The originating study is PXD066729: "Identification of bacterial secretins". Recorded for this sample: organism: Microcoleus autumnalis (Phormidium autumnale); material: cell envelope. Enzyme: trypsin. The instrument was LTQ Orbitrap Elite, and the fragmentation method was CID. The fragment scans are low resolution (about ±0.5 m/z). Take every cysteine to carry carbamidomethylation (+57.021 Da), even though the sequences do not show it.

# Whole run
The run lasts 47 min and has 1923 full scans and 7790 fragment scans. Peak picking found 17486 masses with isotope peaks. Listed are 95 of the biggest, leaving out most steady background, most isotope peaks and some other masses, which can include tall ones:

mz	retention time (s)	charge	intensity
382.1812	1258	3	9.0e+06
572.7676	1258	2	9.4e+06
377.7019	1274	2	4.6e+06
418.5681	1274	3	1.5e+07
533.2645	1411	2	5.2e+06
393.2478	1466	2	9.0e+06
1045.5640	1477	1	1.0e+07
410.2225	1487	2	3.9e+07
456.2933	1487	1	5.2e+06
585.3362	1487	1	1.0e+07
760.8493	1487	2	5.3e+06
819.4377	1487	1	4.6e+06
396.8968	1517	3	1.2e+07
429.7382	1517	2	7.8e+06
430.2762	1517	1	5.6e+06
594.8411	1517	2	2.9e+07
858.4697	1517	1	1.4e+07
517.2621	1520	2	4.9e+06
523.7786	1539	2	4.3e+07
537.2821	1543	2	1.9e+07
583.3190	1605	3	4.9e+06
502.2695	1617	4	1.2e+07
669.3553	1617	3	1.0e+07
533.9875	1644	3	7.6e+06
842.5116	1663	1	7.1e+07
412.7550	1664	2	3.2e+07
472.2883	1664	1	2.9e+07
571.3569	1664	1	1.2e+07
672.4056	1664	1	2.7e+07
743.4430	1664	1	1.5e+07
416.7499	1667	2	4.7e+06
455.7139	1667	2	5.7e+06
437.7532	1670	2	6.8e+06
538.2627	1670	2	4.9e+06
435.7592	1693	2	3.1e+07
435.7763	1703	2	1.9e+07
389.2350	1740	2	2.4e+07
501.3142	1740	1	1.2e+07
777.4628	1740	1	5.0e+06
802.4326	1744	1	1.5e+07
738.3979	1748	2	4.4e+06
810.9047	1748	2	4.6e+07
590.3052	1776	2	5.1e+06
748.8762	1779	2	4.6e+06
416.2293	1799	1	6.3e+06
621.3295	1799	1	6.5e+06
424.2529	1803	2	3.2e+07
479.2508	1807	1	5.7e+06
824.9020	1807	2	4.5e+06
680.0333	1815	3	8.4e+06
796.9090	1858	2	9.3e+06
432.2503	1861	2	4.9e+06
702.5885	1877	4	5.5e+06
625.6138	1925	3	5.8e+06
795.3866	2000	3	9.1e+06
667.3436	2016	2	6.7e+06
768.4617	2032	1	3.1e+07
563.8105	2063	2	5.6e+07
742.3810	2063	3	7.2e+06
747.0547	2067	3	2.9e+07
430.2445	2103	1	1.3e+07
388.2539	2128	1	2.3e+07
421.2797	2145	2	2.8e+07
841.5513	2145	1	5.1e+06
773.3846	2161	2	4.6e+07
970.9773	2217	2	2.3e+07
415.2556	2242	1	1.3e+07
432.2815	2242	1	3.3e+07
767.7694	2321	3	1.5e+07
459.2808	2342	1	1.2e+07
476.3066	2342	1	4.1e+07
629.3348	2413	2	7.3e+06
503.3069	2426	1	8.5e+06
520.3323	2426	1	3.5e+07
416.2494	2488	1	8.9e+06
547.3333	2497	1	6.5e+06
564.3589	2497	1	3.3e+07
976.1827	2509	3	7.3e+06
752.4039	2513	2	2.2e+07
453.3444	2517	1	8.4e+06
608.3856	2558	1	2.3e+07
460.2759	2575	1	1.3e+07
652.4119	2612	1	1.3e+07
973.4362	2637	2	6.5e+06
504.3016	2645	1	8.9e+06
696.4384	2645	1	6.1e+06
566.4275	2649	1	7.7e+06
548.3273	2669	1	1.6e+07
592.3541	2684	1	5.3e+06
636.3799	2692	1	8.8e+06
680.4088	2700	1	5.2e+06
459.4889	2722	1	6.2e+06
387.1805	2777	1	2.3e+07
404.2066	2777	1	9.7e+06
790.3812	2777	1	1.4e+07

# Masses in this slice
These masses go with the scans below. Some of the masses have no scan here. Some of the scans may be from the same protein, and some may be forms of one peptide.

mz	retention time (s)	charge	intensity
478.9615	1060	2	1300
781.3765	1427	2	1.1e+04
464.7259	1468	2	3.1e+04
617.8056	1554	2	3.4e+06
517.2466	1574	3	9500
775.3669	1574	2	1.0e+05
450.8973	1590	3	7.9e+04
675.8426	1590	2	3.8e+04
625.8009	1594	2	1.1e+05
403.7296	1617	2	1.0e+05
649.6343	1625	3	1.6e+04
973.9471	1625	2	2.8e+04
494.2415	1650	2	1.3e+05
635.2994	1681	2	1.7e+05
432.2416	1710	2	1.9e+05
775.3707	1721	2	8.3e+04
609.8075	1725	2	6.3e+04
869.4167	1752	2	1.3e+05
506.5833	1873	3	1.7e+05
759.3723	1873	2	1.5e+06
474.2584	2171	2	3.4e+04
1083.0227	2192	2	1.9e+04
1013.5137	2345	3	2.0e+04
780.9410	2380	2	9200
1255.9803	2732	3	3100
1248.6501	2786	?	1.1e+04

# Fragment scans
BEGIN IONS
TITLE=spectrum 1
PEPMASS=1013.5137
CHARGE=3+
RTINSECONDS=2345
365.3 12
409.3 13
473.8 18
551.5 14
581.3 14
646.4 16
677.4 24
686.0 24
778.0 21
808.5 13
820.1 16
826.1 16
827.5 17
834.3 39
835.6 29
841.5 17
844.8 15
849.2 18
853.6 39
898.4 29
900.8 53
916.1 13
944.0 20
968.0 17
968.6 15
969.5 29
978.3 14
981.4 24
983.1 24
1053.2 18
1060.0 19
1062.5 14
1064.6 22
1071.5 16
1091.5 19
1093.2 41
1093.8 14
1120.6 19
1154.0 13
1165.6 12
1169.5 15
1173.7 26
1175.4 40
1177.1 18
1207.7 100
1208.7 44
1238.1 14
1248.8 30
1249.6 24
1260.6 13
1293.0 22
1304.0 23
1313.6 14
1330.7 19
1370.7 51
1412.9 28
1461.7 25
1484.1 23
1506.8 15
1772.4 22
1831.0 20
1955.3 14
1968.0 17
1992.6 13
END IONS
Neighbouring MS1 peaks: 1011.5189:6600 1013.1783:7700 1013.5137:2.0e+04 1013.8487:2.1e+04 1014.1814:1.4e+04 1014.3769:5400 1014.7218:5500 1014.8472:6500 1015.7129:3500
Peptide call: RLNIGEGLPVSTPGYIYPEAGGCFGIGSR selected as M+1 - 90%
Fragment annotation:
981.4  y10
1207.7  y12
1370.7  y13
686.0  y13^2+
900.8  y17^2+
778.0  b15^2+
834.3  b16^2+
1831.0  b17
916.1  b17^2+
1064.6  b20^2+
1304.0  b25^2+
835.6  b8-H2O or y8-H2O
853.6  y8 or b8
1093.2  y21^2+ or b21^2+
1208.7  y12 isotope

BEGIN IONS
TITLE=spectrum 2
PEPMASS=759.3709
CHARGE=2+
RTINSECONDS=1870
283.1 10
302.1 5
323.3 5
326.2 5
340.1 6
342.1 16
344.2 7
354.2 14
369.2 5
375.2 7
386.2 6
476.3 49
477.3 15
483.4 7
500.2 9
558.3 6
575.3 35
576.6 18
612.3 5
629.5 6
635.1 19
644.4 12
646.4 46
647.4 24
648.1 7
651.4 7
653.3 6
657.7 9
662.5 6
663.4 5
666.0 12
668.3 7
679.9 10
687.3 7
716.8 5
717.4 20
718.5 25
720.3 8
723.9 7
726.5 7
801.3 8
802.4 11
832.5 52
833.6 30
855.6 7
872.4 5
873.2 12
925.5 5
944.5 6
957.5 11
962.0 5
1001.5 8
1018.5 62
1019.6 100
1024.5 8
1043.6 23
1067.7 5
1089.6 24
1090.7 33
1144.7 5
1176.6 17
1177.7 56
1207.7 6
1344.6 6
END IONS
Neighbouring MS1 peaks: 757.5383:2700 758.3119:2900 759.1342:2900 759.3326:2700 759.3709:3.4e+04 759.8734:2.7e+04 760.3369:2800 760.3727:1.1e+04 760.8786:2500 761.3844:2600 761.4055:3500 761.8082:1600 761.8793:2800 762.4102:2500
Peptide call: AAAQSAWDAAVTAER - 99%
Fragment annotation:
375.2  y3
476.3  y4
575.3  y5
646.4  y6
717.4  y7
832.5  y8
1018.5  y9
1089.6  y10
1176.6  y11
723.9  y14^2+
342.1  b4
500.2  b6
801.3  b8
872.4  b9
558.3  y5-NH3
1001.5  y9-NH3
483.4  b6-NH3
668.3  b7-H2O
925.5  b10-H2O
1024.5  b11-H2O
477.3  y4 isotope
647.4  y6 isotope
833.6  y8 isotope

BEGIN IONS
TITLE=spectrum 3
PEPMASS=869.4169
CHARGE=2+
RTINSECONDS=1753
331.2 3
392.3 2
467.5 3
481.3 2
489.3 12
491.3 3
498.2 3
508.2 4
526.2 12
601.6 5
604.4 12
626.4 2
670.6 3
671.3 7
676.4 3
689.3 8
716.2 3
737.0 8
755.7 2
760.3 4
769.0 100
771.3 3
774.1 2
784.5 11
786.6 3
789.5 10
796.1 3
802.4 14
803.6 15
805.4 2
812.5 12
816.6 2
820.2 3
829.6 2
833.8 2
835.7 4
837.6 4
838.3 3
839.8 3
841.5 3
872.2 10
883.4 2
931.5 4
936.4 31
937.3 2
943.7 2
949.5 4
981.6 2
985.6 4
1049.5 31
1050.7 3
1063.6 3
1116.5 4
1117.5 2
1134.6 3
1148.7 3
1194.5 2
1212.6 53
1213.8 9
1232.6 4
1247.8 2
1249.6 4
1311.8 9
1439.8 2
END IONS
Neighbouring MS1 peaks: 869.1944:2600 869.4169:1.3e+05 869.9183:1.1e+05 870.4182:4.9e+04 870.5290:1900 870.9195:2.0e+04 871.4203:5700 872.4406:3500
Peptide call: GGSPQVYIM(+15.99)NADGTGVR - 99%
Fragment annotation:
331.2  y3
489.3  y5
604.4  y6
789.5  y8
936.4  y9
1049.5  y10
1212.6  y11
1311.8  y12
1439.8  y13
769.0  y14^2+
812.5  y15^2+
526.2  b6
689.3  b7
802.4  b8
949.5  b9
1063.6  b10
1134.6  b11
1249.6  b12
771.3  y8-H2O
1194.5  y11-H2O
803.6  y15-H2O^2+
508.2  b6-H2O
671.3  b7-H2O
784.5  b8-H2O
931.5  b9-H2O
1116.5  b11-H2O
1232.6  b12-NH3
498.2  a6
937.3  y9 isotope
1050.7  y10 isotope
1213.8  y11 isotope

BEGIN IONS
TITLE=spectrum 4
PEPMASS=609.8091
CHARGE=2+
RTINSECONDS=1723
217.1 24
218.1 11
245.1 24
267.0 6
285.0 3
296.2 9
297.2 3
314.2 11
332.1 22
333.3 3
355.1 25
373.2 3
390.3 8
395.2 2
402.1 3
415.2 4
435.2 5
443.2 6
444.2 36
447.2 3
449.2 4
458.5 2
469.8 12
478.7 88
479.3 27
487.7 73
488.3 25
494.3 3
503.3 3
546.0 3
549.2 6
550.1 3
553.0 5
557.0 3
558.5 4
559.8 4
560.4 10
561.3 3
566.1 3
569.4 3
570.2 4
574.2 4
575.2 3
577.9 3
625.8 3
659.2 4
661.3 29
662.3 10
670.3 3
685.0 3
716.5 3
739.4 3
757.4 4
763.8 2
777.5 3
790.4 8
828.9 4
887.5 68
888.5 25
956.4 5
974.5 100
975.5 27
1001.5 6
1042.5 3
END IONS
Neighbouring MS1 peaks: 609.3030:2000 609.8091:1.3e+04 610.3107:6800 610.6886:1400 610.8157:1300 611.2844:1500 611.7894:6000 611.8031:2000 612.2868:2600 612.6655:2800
Peptide call: LMSPETGLGDAK - 90%
Fragment annotation:
333.3  y3
390.3  y4
503.3  y5
560.4  y6
661.3  y7
790.4  y8
887.5  y9
444.2  y9^2+
974.5  y10
487.7  y10^2+
245.1  b2
332.1  b3
659.2  b6
716.5  b7
1001.5  b10
373.2  y4-NH3
956.4  y10-H2O
314.2  b3-H2O
217.1  a2
561.3  y6 isotope
662.3  y7 isotope
888.5  y9 isotope
975.5  y10 isotope

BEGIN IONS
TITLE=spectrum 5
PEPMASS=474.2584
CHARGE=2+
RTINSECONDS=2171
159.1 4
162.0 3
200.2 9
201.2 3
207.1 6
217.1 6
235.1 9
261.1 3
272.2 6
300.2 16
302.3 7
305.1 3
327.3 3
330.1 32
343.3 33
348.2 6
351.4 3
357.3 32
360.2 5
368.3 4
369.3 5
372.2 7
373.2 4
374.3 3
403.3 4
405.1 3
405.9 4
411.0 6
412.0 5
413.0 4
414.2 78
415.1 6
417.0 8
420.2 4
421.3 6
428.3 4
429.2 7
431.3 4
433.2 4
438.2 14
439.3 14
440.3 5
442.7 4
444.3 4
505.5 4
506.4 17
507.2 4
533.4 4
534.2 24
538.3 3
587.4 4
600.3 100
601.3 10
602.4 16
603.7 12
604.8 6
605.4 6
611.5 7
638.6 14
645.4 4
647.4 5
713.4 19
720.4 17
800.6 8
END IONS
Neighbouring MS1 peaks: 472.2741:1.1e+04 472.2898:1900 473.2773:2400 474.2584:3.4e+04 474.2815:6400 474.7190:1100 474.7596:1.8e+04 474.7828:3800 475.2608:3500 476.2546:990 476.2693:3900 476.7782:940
Peptide call: FSLWAPAR - 98%
Fragment annotation:
343.3  y3
414.2  y4
600.3  y5
713.4  y6
357.3  y6^2+
800.6  y7
235.1  b2
348.2  b3
534.2  b4
605.4  b5
217.1  b2-H2O
330.1  b3-H2O
587.4  b5-H2O
207.1  a2
159.1  Imm-W
415.1  y4 isotope
601.3  y5 isotope

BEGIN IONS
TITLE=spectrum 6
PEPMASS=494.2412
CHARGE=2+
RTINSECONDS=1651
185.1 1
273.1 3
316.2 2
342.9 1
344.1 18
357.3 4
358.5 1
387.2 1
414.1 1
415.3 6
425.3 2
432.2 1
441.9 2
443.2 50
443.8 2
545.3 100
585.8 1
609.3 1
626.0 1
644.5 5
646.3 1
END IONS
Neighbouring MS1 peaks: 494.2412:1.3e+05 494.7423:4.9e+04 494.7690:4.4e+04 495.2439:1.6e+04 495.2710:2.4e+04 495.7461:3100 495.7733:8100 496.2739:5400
Peptide call: DDLVPTN(+0.98)GR - 65%
Fragment annotation:
545.3  y5
273.1  y5^2+
644.5  y6
344.1  b3
443.2  b4
425.3  b4-H2O
415.3  a4

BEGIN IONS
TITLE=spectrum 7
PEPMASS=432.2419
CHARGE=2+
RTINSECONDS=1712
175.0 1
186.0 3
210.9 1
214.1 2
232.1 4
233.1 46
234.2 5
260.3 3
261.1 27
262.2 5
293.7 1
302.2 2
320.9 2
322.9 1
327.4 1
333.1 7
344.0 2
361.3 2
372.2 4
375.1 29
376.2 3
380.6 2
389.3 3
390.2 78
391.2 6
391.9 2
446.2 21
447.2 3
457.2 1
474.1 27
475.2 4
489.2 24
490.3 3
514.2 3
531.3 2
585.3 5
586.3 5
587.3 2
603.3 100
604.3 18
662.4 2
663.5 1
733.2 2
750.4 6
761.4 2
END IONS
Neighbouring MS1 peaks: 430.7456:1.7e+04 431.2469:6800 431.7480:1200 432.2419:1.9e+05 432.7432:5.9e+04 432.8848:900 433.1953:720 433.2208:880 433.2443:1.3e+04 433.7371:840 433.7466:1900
Peptide call: LFNVGTGR - 99%
Fragment annotation:
232.1  y2
333.1  y3
390.2  y4
489.2  y5
603.3  y6
750.4  y7
261.1  b2
375.1  b3
474.1  b4
531.3  b5
214.1  y2-H2O
372.2  y4-H2O
585.3  y6-H2O
586.3  y6-NH3
514.2  b5-NH3
233.1  a2
446.2  a4
376.2  b3 isotope
391.2  y4 isotope
475.2  b4 isotope
490.3  y5 isotope
587.3  y6-NH3 isotope
604.3  y6 isotope

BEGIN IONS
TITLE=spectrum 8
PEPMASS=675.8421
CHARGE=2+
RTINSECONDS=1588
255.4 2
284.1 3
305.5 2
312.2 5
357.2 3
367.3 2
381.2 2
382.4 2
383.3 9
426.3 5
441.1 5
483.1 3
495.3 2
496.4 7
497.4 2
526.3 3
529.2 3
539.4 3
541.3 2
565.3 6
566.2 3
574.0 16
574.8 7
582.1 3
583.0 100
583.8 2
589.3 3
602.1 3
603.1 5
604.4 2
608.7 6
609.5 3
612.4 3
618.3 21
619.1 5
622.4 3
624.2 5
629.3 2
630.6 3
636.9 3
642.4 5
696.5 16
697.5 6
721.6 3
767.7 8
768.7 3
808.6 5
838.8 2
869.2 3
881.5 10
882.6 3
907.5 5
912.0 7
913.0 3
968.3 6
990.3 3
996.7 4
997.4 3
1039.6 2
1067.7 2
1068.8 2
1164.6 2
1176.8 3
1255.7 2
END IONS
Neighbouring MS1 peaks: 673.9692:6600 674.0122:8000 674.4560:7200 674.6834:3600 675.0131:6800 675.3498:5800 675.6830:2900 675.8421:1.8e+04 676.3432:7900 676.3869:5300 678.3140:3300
Peptide call: DAPADNASLLAHR - 99%
Fragment annotation:
312.2  y2
383.3  y3
496.4  y4
696.5  y6
881.5  y8
1164.6  y11
583.0  y11^2+
618.3  y12^2+
284.1  b3
1039.6  b11
574.0  y11-H2O^2+
497.4  y4 isotope
697.5  y6 isotope
882.6  y8 isotope

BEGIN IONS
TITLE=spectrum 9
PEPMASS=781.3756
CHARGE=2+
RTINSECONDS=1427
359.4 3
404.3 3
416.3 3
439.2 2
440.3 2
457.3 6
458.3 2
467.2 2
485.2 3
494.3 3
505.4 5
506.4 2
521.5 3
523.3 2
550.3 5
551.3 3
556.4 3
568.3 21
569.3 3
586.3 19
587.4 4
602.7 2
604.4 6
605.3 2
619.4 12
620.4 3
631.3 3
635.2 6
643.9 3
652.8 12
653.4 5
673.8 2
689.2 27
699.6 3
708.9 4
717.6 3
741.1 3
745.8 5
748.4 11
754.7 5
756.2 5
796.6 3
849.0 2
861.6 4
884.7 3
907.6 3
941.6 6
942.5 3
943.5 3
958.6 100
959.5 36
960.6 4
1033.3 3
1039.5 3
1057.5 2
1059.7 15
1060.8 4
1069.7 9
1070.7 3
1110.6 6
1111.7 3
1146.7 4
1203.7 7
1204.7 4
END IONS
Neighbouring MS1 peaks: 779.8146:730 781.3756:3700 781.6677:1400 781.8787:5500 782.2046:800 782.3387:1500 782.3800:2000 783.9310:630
Peptide call: AGETGSTPLENTQTR - 99%
Fragment annotation:
404.3  y3
505.4  y4
619.4  y5
748.4  y6
958.6  y8
1059.7  y9
1203.7  y11
652.8  y12^2+
359.4  b4
416.3  b5
604.4  b7
943.5  b10
1057.5  b11
941.6  y8-NH3
485.2  b6-H2O
586.3  b7-H2O
1039.5  b11-H2O
506.4  y4 isotope
587.4  b7-H2O isotope
605.3  b7 isotope
620.4  y5 isotope
942.5  y8-NH3 isotope
959.5  y8 isotope
1060.8  y9 isotope
1204.7  y11 isotope

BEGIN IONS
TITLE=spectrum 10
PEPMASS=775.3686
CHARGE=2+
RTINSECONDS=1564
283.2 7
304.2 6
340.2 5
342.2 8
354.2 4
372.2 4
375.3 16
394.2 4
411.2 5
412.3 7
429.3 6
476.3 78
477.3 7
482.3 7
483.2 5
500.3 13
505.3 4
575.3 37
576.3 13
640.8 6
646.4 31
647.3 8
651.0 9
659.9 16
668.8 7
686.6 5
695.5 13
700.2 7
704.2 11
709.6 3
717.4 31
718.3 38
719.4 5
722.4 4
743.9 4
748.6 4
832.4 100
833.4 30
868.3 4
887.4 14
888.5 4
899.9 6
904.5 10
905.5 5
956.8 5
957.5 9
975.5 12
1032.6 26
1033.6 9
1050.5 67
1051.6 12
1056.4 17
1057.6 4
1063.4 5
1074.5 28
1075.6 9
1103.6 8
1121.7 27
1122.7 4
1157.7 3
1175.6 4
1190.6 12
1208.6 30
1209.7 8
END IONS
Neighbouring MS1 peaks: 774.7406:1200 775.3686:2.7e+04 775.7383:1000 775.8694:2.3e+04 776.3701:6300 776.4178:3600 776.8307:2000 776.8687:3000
Relative to scan 2, the neutral mass is about 32.00 Da heavier. Recurring here: that scan's b4, b6, y3, y4, y5, y6, y7 and y8. Moved by the same mass: that scan's b9 to 904.5, y9 to 1050.5, y10 to 1121.7, y11 to 1208.6.
Peptide call: AAAQSAW(+31.99)DAAVTAER - 90%
Fragment annotation:
304.2  y2
375.3  y3
476.3  y4
575.3  y5
646.4  y6
717.4  y7
832.4  y8
1050.5  y9
1121.7  y10
1208.6  y11
668.8  y12^2+
704.2  y13^2+
342.2  b4
429.3  b5
500.3  b6
718.3  b7
904.5  b9
975.5  b10
1074.5  b11
1175.6  b12
1032.6  y9-H2O
1103.6  y10-H2O
1190.6  y11-H2O
659.9  y12-H2O^2+
695.5  y13-H2O^2+
411.2  b5-H2O
412.3  b5-NH3
482.3  b6-H2O
887.4  b9-NH3
957.5  b10-H2O
1157.7  b12-H2O
477.3  y4 isotope
576.3  y5 isotope
647.3  y6 isotope
719.4  b7 isotope
888.5  b9-NH3 isotope
905.5  b9 isotope
1033.6  y9-H2O isotope
1051.6  y9 isotope
1075.6  b11 isotope
1122.7  y10 isotope
1209.7  y11 isotope

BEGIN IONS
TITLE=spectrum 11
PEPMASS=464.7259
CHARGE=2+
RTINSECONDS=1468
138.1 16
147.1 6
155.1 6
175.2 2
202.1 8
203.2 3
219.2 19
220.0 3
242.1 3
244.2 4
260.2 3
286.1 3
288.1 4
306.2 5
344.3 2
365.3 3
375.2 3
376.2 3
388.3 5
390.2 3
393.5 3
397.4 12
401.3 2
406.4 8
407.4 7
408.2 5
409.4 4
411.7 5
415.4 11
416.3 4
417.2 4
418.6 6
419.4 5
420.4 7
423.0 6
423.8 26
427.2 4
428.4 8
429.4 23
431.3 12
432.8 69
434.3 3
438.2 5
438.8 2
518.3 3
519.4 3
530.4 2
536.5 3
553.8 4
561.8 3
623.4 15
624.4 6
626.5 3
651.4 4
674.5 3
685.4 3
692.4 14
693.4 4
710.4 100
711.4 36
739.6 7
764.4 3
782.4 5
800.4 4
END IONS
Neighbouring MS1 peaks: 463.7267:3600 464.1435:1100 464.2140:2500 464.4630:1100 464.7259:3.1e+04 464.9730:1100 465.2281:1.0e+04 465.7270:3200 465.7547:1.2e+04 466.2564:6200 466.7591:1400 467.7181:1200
Peptide call: AM(+15.99)SSEFIK - 99%
Fragment annotation:
147.1  y1
260.2  y2
623.4  y5
710.4  y6
429.4  y7^2+
219.2  b2
306.2  b3
782.4  b7
518.3  y4-H2O
519.4  y4-NH3
692.4  y6-H2O
288.1  b3-H2O
375.2  b4-H2O
651.4  b6-H2O
764.4  b7-H2O
624.4  y5 isotope
711.4  y6 isotope

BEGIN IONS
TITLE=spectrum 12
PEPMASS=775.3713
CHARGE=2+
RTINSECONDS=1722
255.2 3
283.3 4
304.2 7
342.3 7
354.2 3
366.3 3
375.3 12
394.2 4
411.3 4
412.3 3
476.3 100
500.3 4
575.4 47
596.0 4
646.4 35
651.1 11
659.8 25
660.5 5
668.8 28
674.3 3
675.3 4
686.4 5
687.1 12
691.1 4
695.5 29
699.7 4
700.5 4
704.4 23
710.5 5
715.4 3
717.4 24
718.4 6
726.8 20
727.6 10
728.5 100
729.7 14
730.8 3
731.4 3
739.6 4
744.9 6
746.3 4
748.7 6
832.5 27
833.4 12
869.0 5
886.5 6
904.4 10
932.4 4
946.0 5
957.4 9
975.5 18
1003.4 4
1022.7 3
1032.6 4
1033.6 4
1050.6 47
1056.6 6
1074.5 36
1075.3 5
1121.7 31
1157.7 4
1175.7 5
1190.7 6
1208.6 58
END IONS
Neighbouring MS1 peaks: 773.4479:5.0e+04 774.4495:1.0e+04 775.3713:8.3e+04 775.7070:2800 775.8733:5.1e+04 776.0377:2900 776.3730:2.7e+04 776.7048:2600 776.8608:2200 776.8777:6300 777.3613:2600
Same precursor as scan 10, but 3 min later. Shared peaks include that scan's y6, y7, y8, y9, y10, y11, y12^2+ and y13^2+.
Peptide call: AAAQSAW(+31.99)DAAVTAER - 90%
Fragment annotation:
304.2  y2
375.3  y3
476.3  y4
575.4  y5
646.4  y6
717.4  y7
832.5  y8
1050.6  y9
1121.7  y10
1208.6  y11
668.8  y12^2+
704.4  y13^2+
342.3  b4
500.3  b6
718.4  b7
833.4  b8
904.4  b9
975.5  b10
1074.5  b11
1175.7  b12
1032.6  y9-H2O
659.8  y12-H2O^2+
695.5  y13-H2O^2+
411.3  b5-H2O
886.5  b9-H2O
957.4  b10-H2O
1056.6  b11-H2O
1157.7  b12-H2O

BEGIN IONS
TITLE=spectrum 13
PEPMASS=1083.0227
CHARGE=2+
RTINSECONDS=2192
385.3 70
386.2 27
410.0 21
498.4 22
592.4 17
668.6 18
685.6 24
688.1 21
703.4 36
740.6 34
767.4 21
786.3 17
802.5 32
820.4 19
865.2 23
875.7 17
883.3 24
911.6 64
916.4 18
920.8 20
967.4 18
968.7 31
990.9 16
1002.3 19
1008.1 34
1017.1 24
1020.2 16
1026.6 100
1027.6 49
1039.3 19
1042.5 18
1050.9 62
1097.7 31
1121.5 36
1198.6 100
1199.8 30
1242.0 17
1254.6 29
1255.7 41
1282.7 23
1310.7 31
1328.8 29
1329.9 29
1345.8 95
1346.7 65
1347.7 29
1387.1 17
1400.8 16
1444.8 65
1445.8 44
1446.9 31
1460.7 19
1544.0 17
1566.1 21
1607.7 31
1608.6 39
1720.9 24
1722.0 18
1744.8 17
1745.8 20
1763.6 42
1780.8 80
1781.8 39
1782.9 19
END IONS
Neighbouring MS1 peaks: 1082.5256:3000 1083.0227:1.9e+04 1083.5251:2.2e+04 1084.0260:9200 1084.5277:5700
Peptide call: N(+0.98)GGSQLYVM(+15.99)TADGNNQLPLR - 75%; or NGGSQ(+0.98)LYVM(+15.99)TADGNNQLPLR - 15%
Fragment annotation, taking the likeliest candidate:
385.3  y3
498.4  y4
740.6  y6
911.6  y8
1026.6  y9
1097.7  y10
1198.6  y11
1345.8  y12
1444.8  y13
1607.7  y14
1720.9  y15
968.7  y17^2+
820.4  b8
967.4  b9
1254.6  b12
1780.8  b17
703.4  b7-H2O
802.5  b8-H2O
1121.5  b11-H2O
1027.6  y9 isotope
1199.8  y11 isotope
1346.7  y12 isotope
1445.8  y13 isotope
1722.0  y15 isotope
1781.8  b17 isotope

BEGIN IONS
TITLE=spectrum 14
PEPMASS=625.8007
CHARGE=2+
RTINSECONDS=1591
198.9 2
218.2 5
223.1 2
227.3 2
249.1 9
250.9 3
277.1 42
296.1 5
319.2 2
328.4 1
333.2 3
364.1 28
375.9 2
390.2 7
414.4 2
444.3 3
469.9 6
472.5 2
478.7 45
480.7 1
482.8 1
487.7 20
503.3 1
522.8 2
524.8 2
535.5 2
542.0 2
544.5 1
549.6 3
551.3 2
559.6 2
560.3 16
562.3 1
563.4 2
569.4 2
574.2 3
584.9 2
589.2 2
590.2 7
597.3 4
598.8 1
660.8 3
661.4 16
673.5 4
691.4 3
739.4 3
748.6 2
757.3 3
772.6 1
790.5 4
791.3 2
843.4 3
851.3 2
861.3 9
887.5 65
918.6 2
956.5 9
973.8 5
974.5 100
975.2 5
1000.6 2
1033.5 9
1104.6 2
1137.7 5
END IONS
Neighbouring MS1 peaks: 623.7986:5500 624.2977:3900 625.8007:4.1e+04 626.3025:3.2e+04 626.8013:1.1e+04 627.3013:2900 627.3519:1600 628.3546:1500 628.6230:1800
Compared with scan 4, this peptide measures about 31.98 Da heavier. Recurring here: scan 4's y4, y5, y6, y7, y8, y9, y10 and y10^2+. Shifted by that mass: that scan's b2 to 277.1, b3 to 364.1, b6 to 691.4, b10 to 1033.5.
Peptide call: LM(+31.99)SPETGLGDAK - 90%
Fragment annotation:
218.2  y2
333.2  y3
390.2  y4
503.3  y5
560.3  y6
661.4  y7
790.5  y8
887.5  y9
974.5  y10
487.7  y10^2+
277.1  b2
364.1  b3
590.2  b5
691.4  b6
861.3  b8
918.6  b9
1033.5  b10
1104.6  b11
956.5  y10-H2O
478.7  y10-H2O^2+
843.4  b8-H2O
249.1  a2

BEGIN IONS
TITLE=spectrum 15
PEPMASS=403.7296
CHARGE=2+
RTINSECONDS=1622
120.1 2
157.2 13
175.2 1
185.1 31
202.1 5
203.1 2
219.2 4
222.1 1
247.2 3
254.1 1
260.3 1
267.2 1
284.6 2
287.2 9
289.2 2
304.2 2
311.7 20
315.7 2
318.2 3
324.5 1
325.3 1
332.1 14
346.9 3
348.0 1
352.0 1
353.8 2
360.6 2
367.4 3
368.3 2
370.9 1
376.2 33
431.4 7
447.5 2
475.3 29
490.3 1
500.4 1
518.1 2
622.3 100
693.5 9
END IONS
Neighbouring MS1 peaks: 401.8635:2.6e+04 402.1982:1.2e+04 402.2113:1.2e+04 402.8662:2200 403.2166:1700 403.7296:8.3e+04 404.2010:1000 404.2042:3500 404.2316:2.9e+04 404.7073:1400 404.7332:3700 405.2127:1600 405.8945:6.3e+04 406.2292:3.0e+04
Peptide call: IAFVSNR - 50%; or LAFVSNR - 50%
Fragment annotation, taking the likeliest candidate:
376.2  y3
475.3  y4
622.3  y5
311.7  y5^2+
693.5  y6
185.1  b2
332.1  b3
431.4  b4
157.2  a2 or y1-H2O

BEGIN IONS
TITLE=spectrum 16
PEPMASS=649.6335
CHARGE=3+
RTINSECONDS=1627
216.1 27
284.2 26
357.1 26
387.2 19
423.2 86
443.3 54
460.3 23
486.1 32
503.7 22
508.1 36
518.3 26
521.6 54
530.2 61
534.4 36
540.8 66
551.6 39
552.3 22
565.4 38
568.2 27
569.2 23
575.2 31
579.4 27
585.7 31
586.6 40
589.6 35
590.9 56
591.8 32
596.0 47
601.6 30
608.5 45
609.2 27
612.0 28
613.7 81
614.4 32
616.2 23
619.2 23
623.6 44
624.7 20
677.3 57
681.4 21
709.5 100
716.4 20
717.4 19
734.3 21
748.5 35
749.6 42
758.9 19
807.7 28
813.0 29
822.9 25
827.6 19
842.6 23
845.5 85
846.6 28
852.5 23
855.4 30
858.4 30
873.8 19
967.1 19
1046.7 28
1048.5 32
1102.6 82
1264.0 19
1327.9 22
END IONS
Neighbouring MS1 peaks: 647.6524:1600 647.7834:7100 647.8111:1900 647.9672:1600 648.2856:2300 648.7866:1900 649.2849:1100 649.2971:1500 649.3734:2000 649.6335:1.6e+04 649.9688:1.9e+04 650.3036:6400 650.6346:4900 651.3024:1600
Peptide call: LTQDQGSNEEPAFSPNGR - 90%
Fragment annotation:
443.3  y4
530.2  y5
677.3  y6
748.5  y7
845.5  y8
609.2  y11^2+
681.4  y13^2+
1102.6  b10
709.5  b13^2+
568.2  b5-H2O
827.6  y8-H2O or b8-NH3
846.6  y8 isotope

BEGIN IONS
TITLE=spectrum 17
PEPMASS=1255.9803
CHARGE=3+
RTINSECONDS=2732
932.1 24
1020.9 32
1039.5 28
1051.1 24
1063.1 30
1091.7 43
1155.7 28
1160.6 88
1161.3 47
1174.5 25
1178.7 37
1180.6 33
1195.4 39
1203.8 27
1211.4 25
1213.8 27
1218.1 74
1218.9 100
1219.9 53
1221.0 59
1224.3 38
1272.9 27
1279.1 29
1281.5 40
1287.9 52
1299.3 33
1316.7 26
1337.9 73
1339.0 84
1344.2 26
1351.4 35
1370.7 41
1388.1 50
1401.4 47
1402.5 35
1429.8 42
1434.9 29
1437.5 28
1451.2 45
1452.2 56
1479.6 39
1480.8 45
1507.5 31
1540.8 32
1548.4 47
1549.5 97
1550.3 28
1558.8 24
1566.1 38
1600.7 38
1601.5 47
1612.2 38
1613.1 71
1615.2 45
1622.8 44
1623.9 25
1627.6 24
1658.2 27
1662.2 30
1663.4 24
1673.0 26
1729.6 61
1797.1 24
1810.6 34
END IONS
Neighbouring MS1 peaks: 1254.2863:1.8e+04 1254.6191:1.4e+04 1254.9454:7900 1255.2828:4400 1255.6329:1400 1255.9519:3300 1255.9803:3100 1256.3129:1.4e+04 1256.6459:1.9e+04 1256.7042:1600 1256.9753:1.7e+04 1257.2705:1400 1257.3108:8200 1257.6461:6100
Peptide call: LELPFASGTMSM(+15.99)LVLLPDEVSGLEQLESIINFEK - 25%; or LELPFASGTM(+15.99)SMLVLLPDEVSGLEQLESIINFEK - 10%
Fragment annotation, taking the likeliest candidate:
1316.7  y23^2+
1548.4  y28^2+
1281.5  b12
1337.9  b25^2+
1558.8  b29^2+
1615.2  b30^2+
1810.6  b33^2+

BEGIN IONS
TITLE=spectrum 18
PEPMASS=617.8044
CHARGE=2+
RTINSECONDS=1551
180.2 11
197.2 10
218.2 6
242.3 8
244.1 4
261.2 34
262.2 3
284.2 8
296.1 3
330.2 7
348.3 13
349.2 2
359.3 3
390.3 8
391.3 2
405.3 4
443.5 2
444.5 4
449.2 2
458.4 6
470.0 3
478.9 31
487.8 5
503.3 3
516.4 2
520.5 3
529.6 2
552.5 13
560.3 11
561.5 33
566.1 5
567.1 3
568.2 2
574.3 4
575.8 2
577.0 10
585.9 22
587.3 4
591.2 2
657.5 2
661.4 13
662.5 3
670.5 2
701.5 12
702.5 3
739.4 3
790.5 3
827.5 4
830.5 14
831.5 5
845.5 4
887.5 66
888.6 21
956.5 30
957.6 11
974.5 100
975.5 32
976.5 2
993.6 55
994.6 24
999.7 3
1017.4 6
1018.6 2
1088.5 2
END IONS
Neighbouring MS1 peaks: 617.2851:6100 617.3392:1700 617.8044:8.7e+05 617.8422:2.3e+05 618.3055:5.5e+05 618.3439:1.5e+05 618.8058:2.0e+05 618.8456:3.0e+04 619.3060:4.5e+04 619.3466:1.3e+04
Relative to scan 4, this peptide measures about 15.99 Da heavier. Shared peaks include scan 4's y4, y5, y6, y7, y8, y9, y10 and y10^2+. Moved by the same mass: scan 4's b2 to 261.2, b3 to 348.3, b10 to 1017.4.
Peptide call: LM(+15.99)SPETGLGDAK - 99%
Fragment annotation:
218.2  y2
390.3  y4
503.3  y5
560.3  y6
661.4  y7
790.5  y8
887.5  y9
974.5  y10
487.8  y10^2+
561.5  y11^2+
261.2  b2
348.3  b3
574.3  b5
845.5  b8
1017.4  b10
1088.5  b11
956.5  y10-H2O
478.9  y10-H2O^2+
552.5  y11-H2O^2+
330.2  b3-H2O
657.5  b6-H2O
827.5  b8-H2O
391.3  y4 isotope
662.5  y7 isotope
888.6  y9 isotope
957.6  y10-H2O isotope
975.5  y10 isotope
1018.6  b10 isotope

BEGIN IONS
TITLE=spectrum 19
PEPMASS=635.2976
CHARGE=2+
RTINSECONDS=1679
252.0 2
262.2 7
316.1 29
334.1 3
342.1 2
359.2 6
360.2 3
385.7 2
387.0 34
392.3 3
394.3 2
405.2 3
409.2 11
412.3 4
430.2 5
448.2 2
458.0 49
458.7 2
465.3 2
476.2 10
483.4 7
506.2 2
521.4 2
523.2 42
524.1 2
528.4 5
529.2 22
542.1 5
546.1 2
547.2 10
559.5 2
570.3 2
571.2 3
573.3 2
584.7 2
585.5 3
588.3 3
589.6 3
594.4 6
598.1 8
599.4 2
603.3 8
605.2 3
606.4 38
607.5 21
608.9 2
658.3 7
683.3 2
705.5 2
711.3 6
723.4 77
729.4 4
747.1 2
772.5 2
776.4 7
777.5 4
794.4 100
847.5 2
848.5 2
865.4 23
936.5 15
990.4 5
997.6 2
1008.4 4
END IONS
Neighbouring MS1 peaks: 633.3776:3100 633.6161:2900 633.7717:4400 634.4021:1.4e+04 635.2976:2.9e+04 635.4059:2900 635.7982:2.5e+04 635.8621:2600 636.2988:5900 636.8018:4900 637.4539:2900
Peptide call: EGM(+15.99)AAASINFSR - 99%
Fragment annotation:
262.2  y2
409.2  y3
523.2  y4
723.4  y6
794.4  y7
865.4  y8
936.5  y9
334.1  b3
405.2  b4
476.2  b5
547.2  b6
1008.4  b10
392.3  y3-NH3
506.2  y4-NH3
776.4  y7-H2O
847.5  y8-H2O
316.1  b3-H2O
387.0  b4-H2O
529.2  b6-H2O
729.4  b8-H2O
990.4  b10-H2O
524.1  y4 isotope

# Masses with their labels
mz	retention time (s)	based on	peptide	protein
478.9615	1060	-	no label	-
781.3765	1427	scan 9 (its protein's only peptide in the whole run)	AGETGSTPLENTQTR	TonB family protein (Q1DBN3) (rests on one peptide)
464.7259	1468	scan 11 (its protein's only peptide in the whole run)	AM(+15.99)SSEFIK	Hydrolase, alpha/beta fold family (Q1DFS1) (rests on one peptide)
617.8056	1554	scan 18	LM(+15.99)SPETGLGDAK	Lipoprotein (Q1DBN2)
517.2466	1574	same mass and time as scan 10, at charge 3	AAAQSAW(+31.99)DAAVTAER	Lipoprotein (Q1DBN2)
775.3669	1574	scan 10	AAAQSAW(+31.99)DAAVTAER	Lipoprotein (Q1DBN2)
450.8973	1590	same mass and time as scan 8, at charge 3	DAPADNASLLAHR	tolB
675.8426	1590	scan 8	DAPADNASLLAHR	tolB
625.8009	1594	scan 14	LM(+31.99)SPETGLGDAK	Lipoprotein (Q1DBN2)
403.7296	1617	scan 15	IAFVSNR (I or L uncertain)	tolB
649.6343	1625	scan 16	LTQDQGSNEEPAFSPNGR	tolB
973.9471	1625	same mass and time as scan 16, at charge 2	LTQDQGSNEEPAFSPNGR	tolB
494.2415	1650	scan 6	DDLVPTN(+0.98)GR (uncertain)	Lipoprotein (Q1DBN2), if the peptide is right
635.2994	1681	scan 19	EGM(+15.99)AAASINFSR	tolB
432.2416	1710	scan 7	LFNVGTGR	tolB
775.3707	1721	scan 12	AAAQSAW(+31.99)DAAVTAER	Lipoprotein (Q1DBN2)
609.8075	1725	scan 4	LMSPETGLGDAK	Lipoprotein (Q1DBN2)
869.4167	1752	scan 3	GGSPQVYIM(+15.99)NADGTGVR	tolB
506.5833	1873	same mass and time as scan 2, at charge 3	AAAQSAWDAAVTAER	Lipoprotein (Q1DBN2)
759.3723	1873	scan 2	AAAQSAWDAAVTAER	Lipoprotein (Q1DBN2)
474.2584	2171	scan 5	FSLWAPAR	Lipoprotein (Q1D0U7)
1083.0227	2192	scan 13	N(+0.98)GGSQLYVM(+15.99)TADGNNQLPLR (site uncertain)	tolB
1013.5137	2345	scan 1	RLNIGEGLPVSTPGYIYPEAGGCFGIGSR selected as M+1	Outer membrane protein, OMP85 family (Q1CYD6)
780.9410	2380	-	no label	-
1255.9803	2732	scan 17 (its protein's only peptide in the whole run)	LELPFASGTMSM(+15.99)LVLLPDEVSGLEQLESIINFEK (only a guess)	SERPINB14 of Gallus gallus, a contaminant, if the peptide is right (rests on one peptide)
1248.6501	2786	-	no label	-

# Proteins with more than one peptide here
- Scans 2, 4, 10, 12, 14 and 18: 2 peptides of Lipoprotein (MXAN_1689, Q1DBN2, Myxococcus xanthus). These scans cover residues 317-331 and 397-408 of its 422 residues. Scan 6 may belong here too.
- Scans 3, 7, 8, 13, 15, 16 and 19: 7 peptides of Tol-Pal system protein TolB (tolB, Q1D0D0, Myxococcus xanthus). These scans cover residues 82-93, 120-127, 135-147, 298-321, 368-385 and 394-413 of its 431 residues.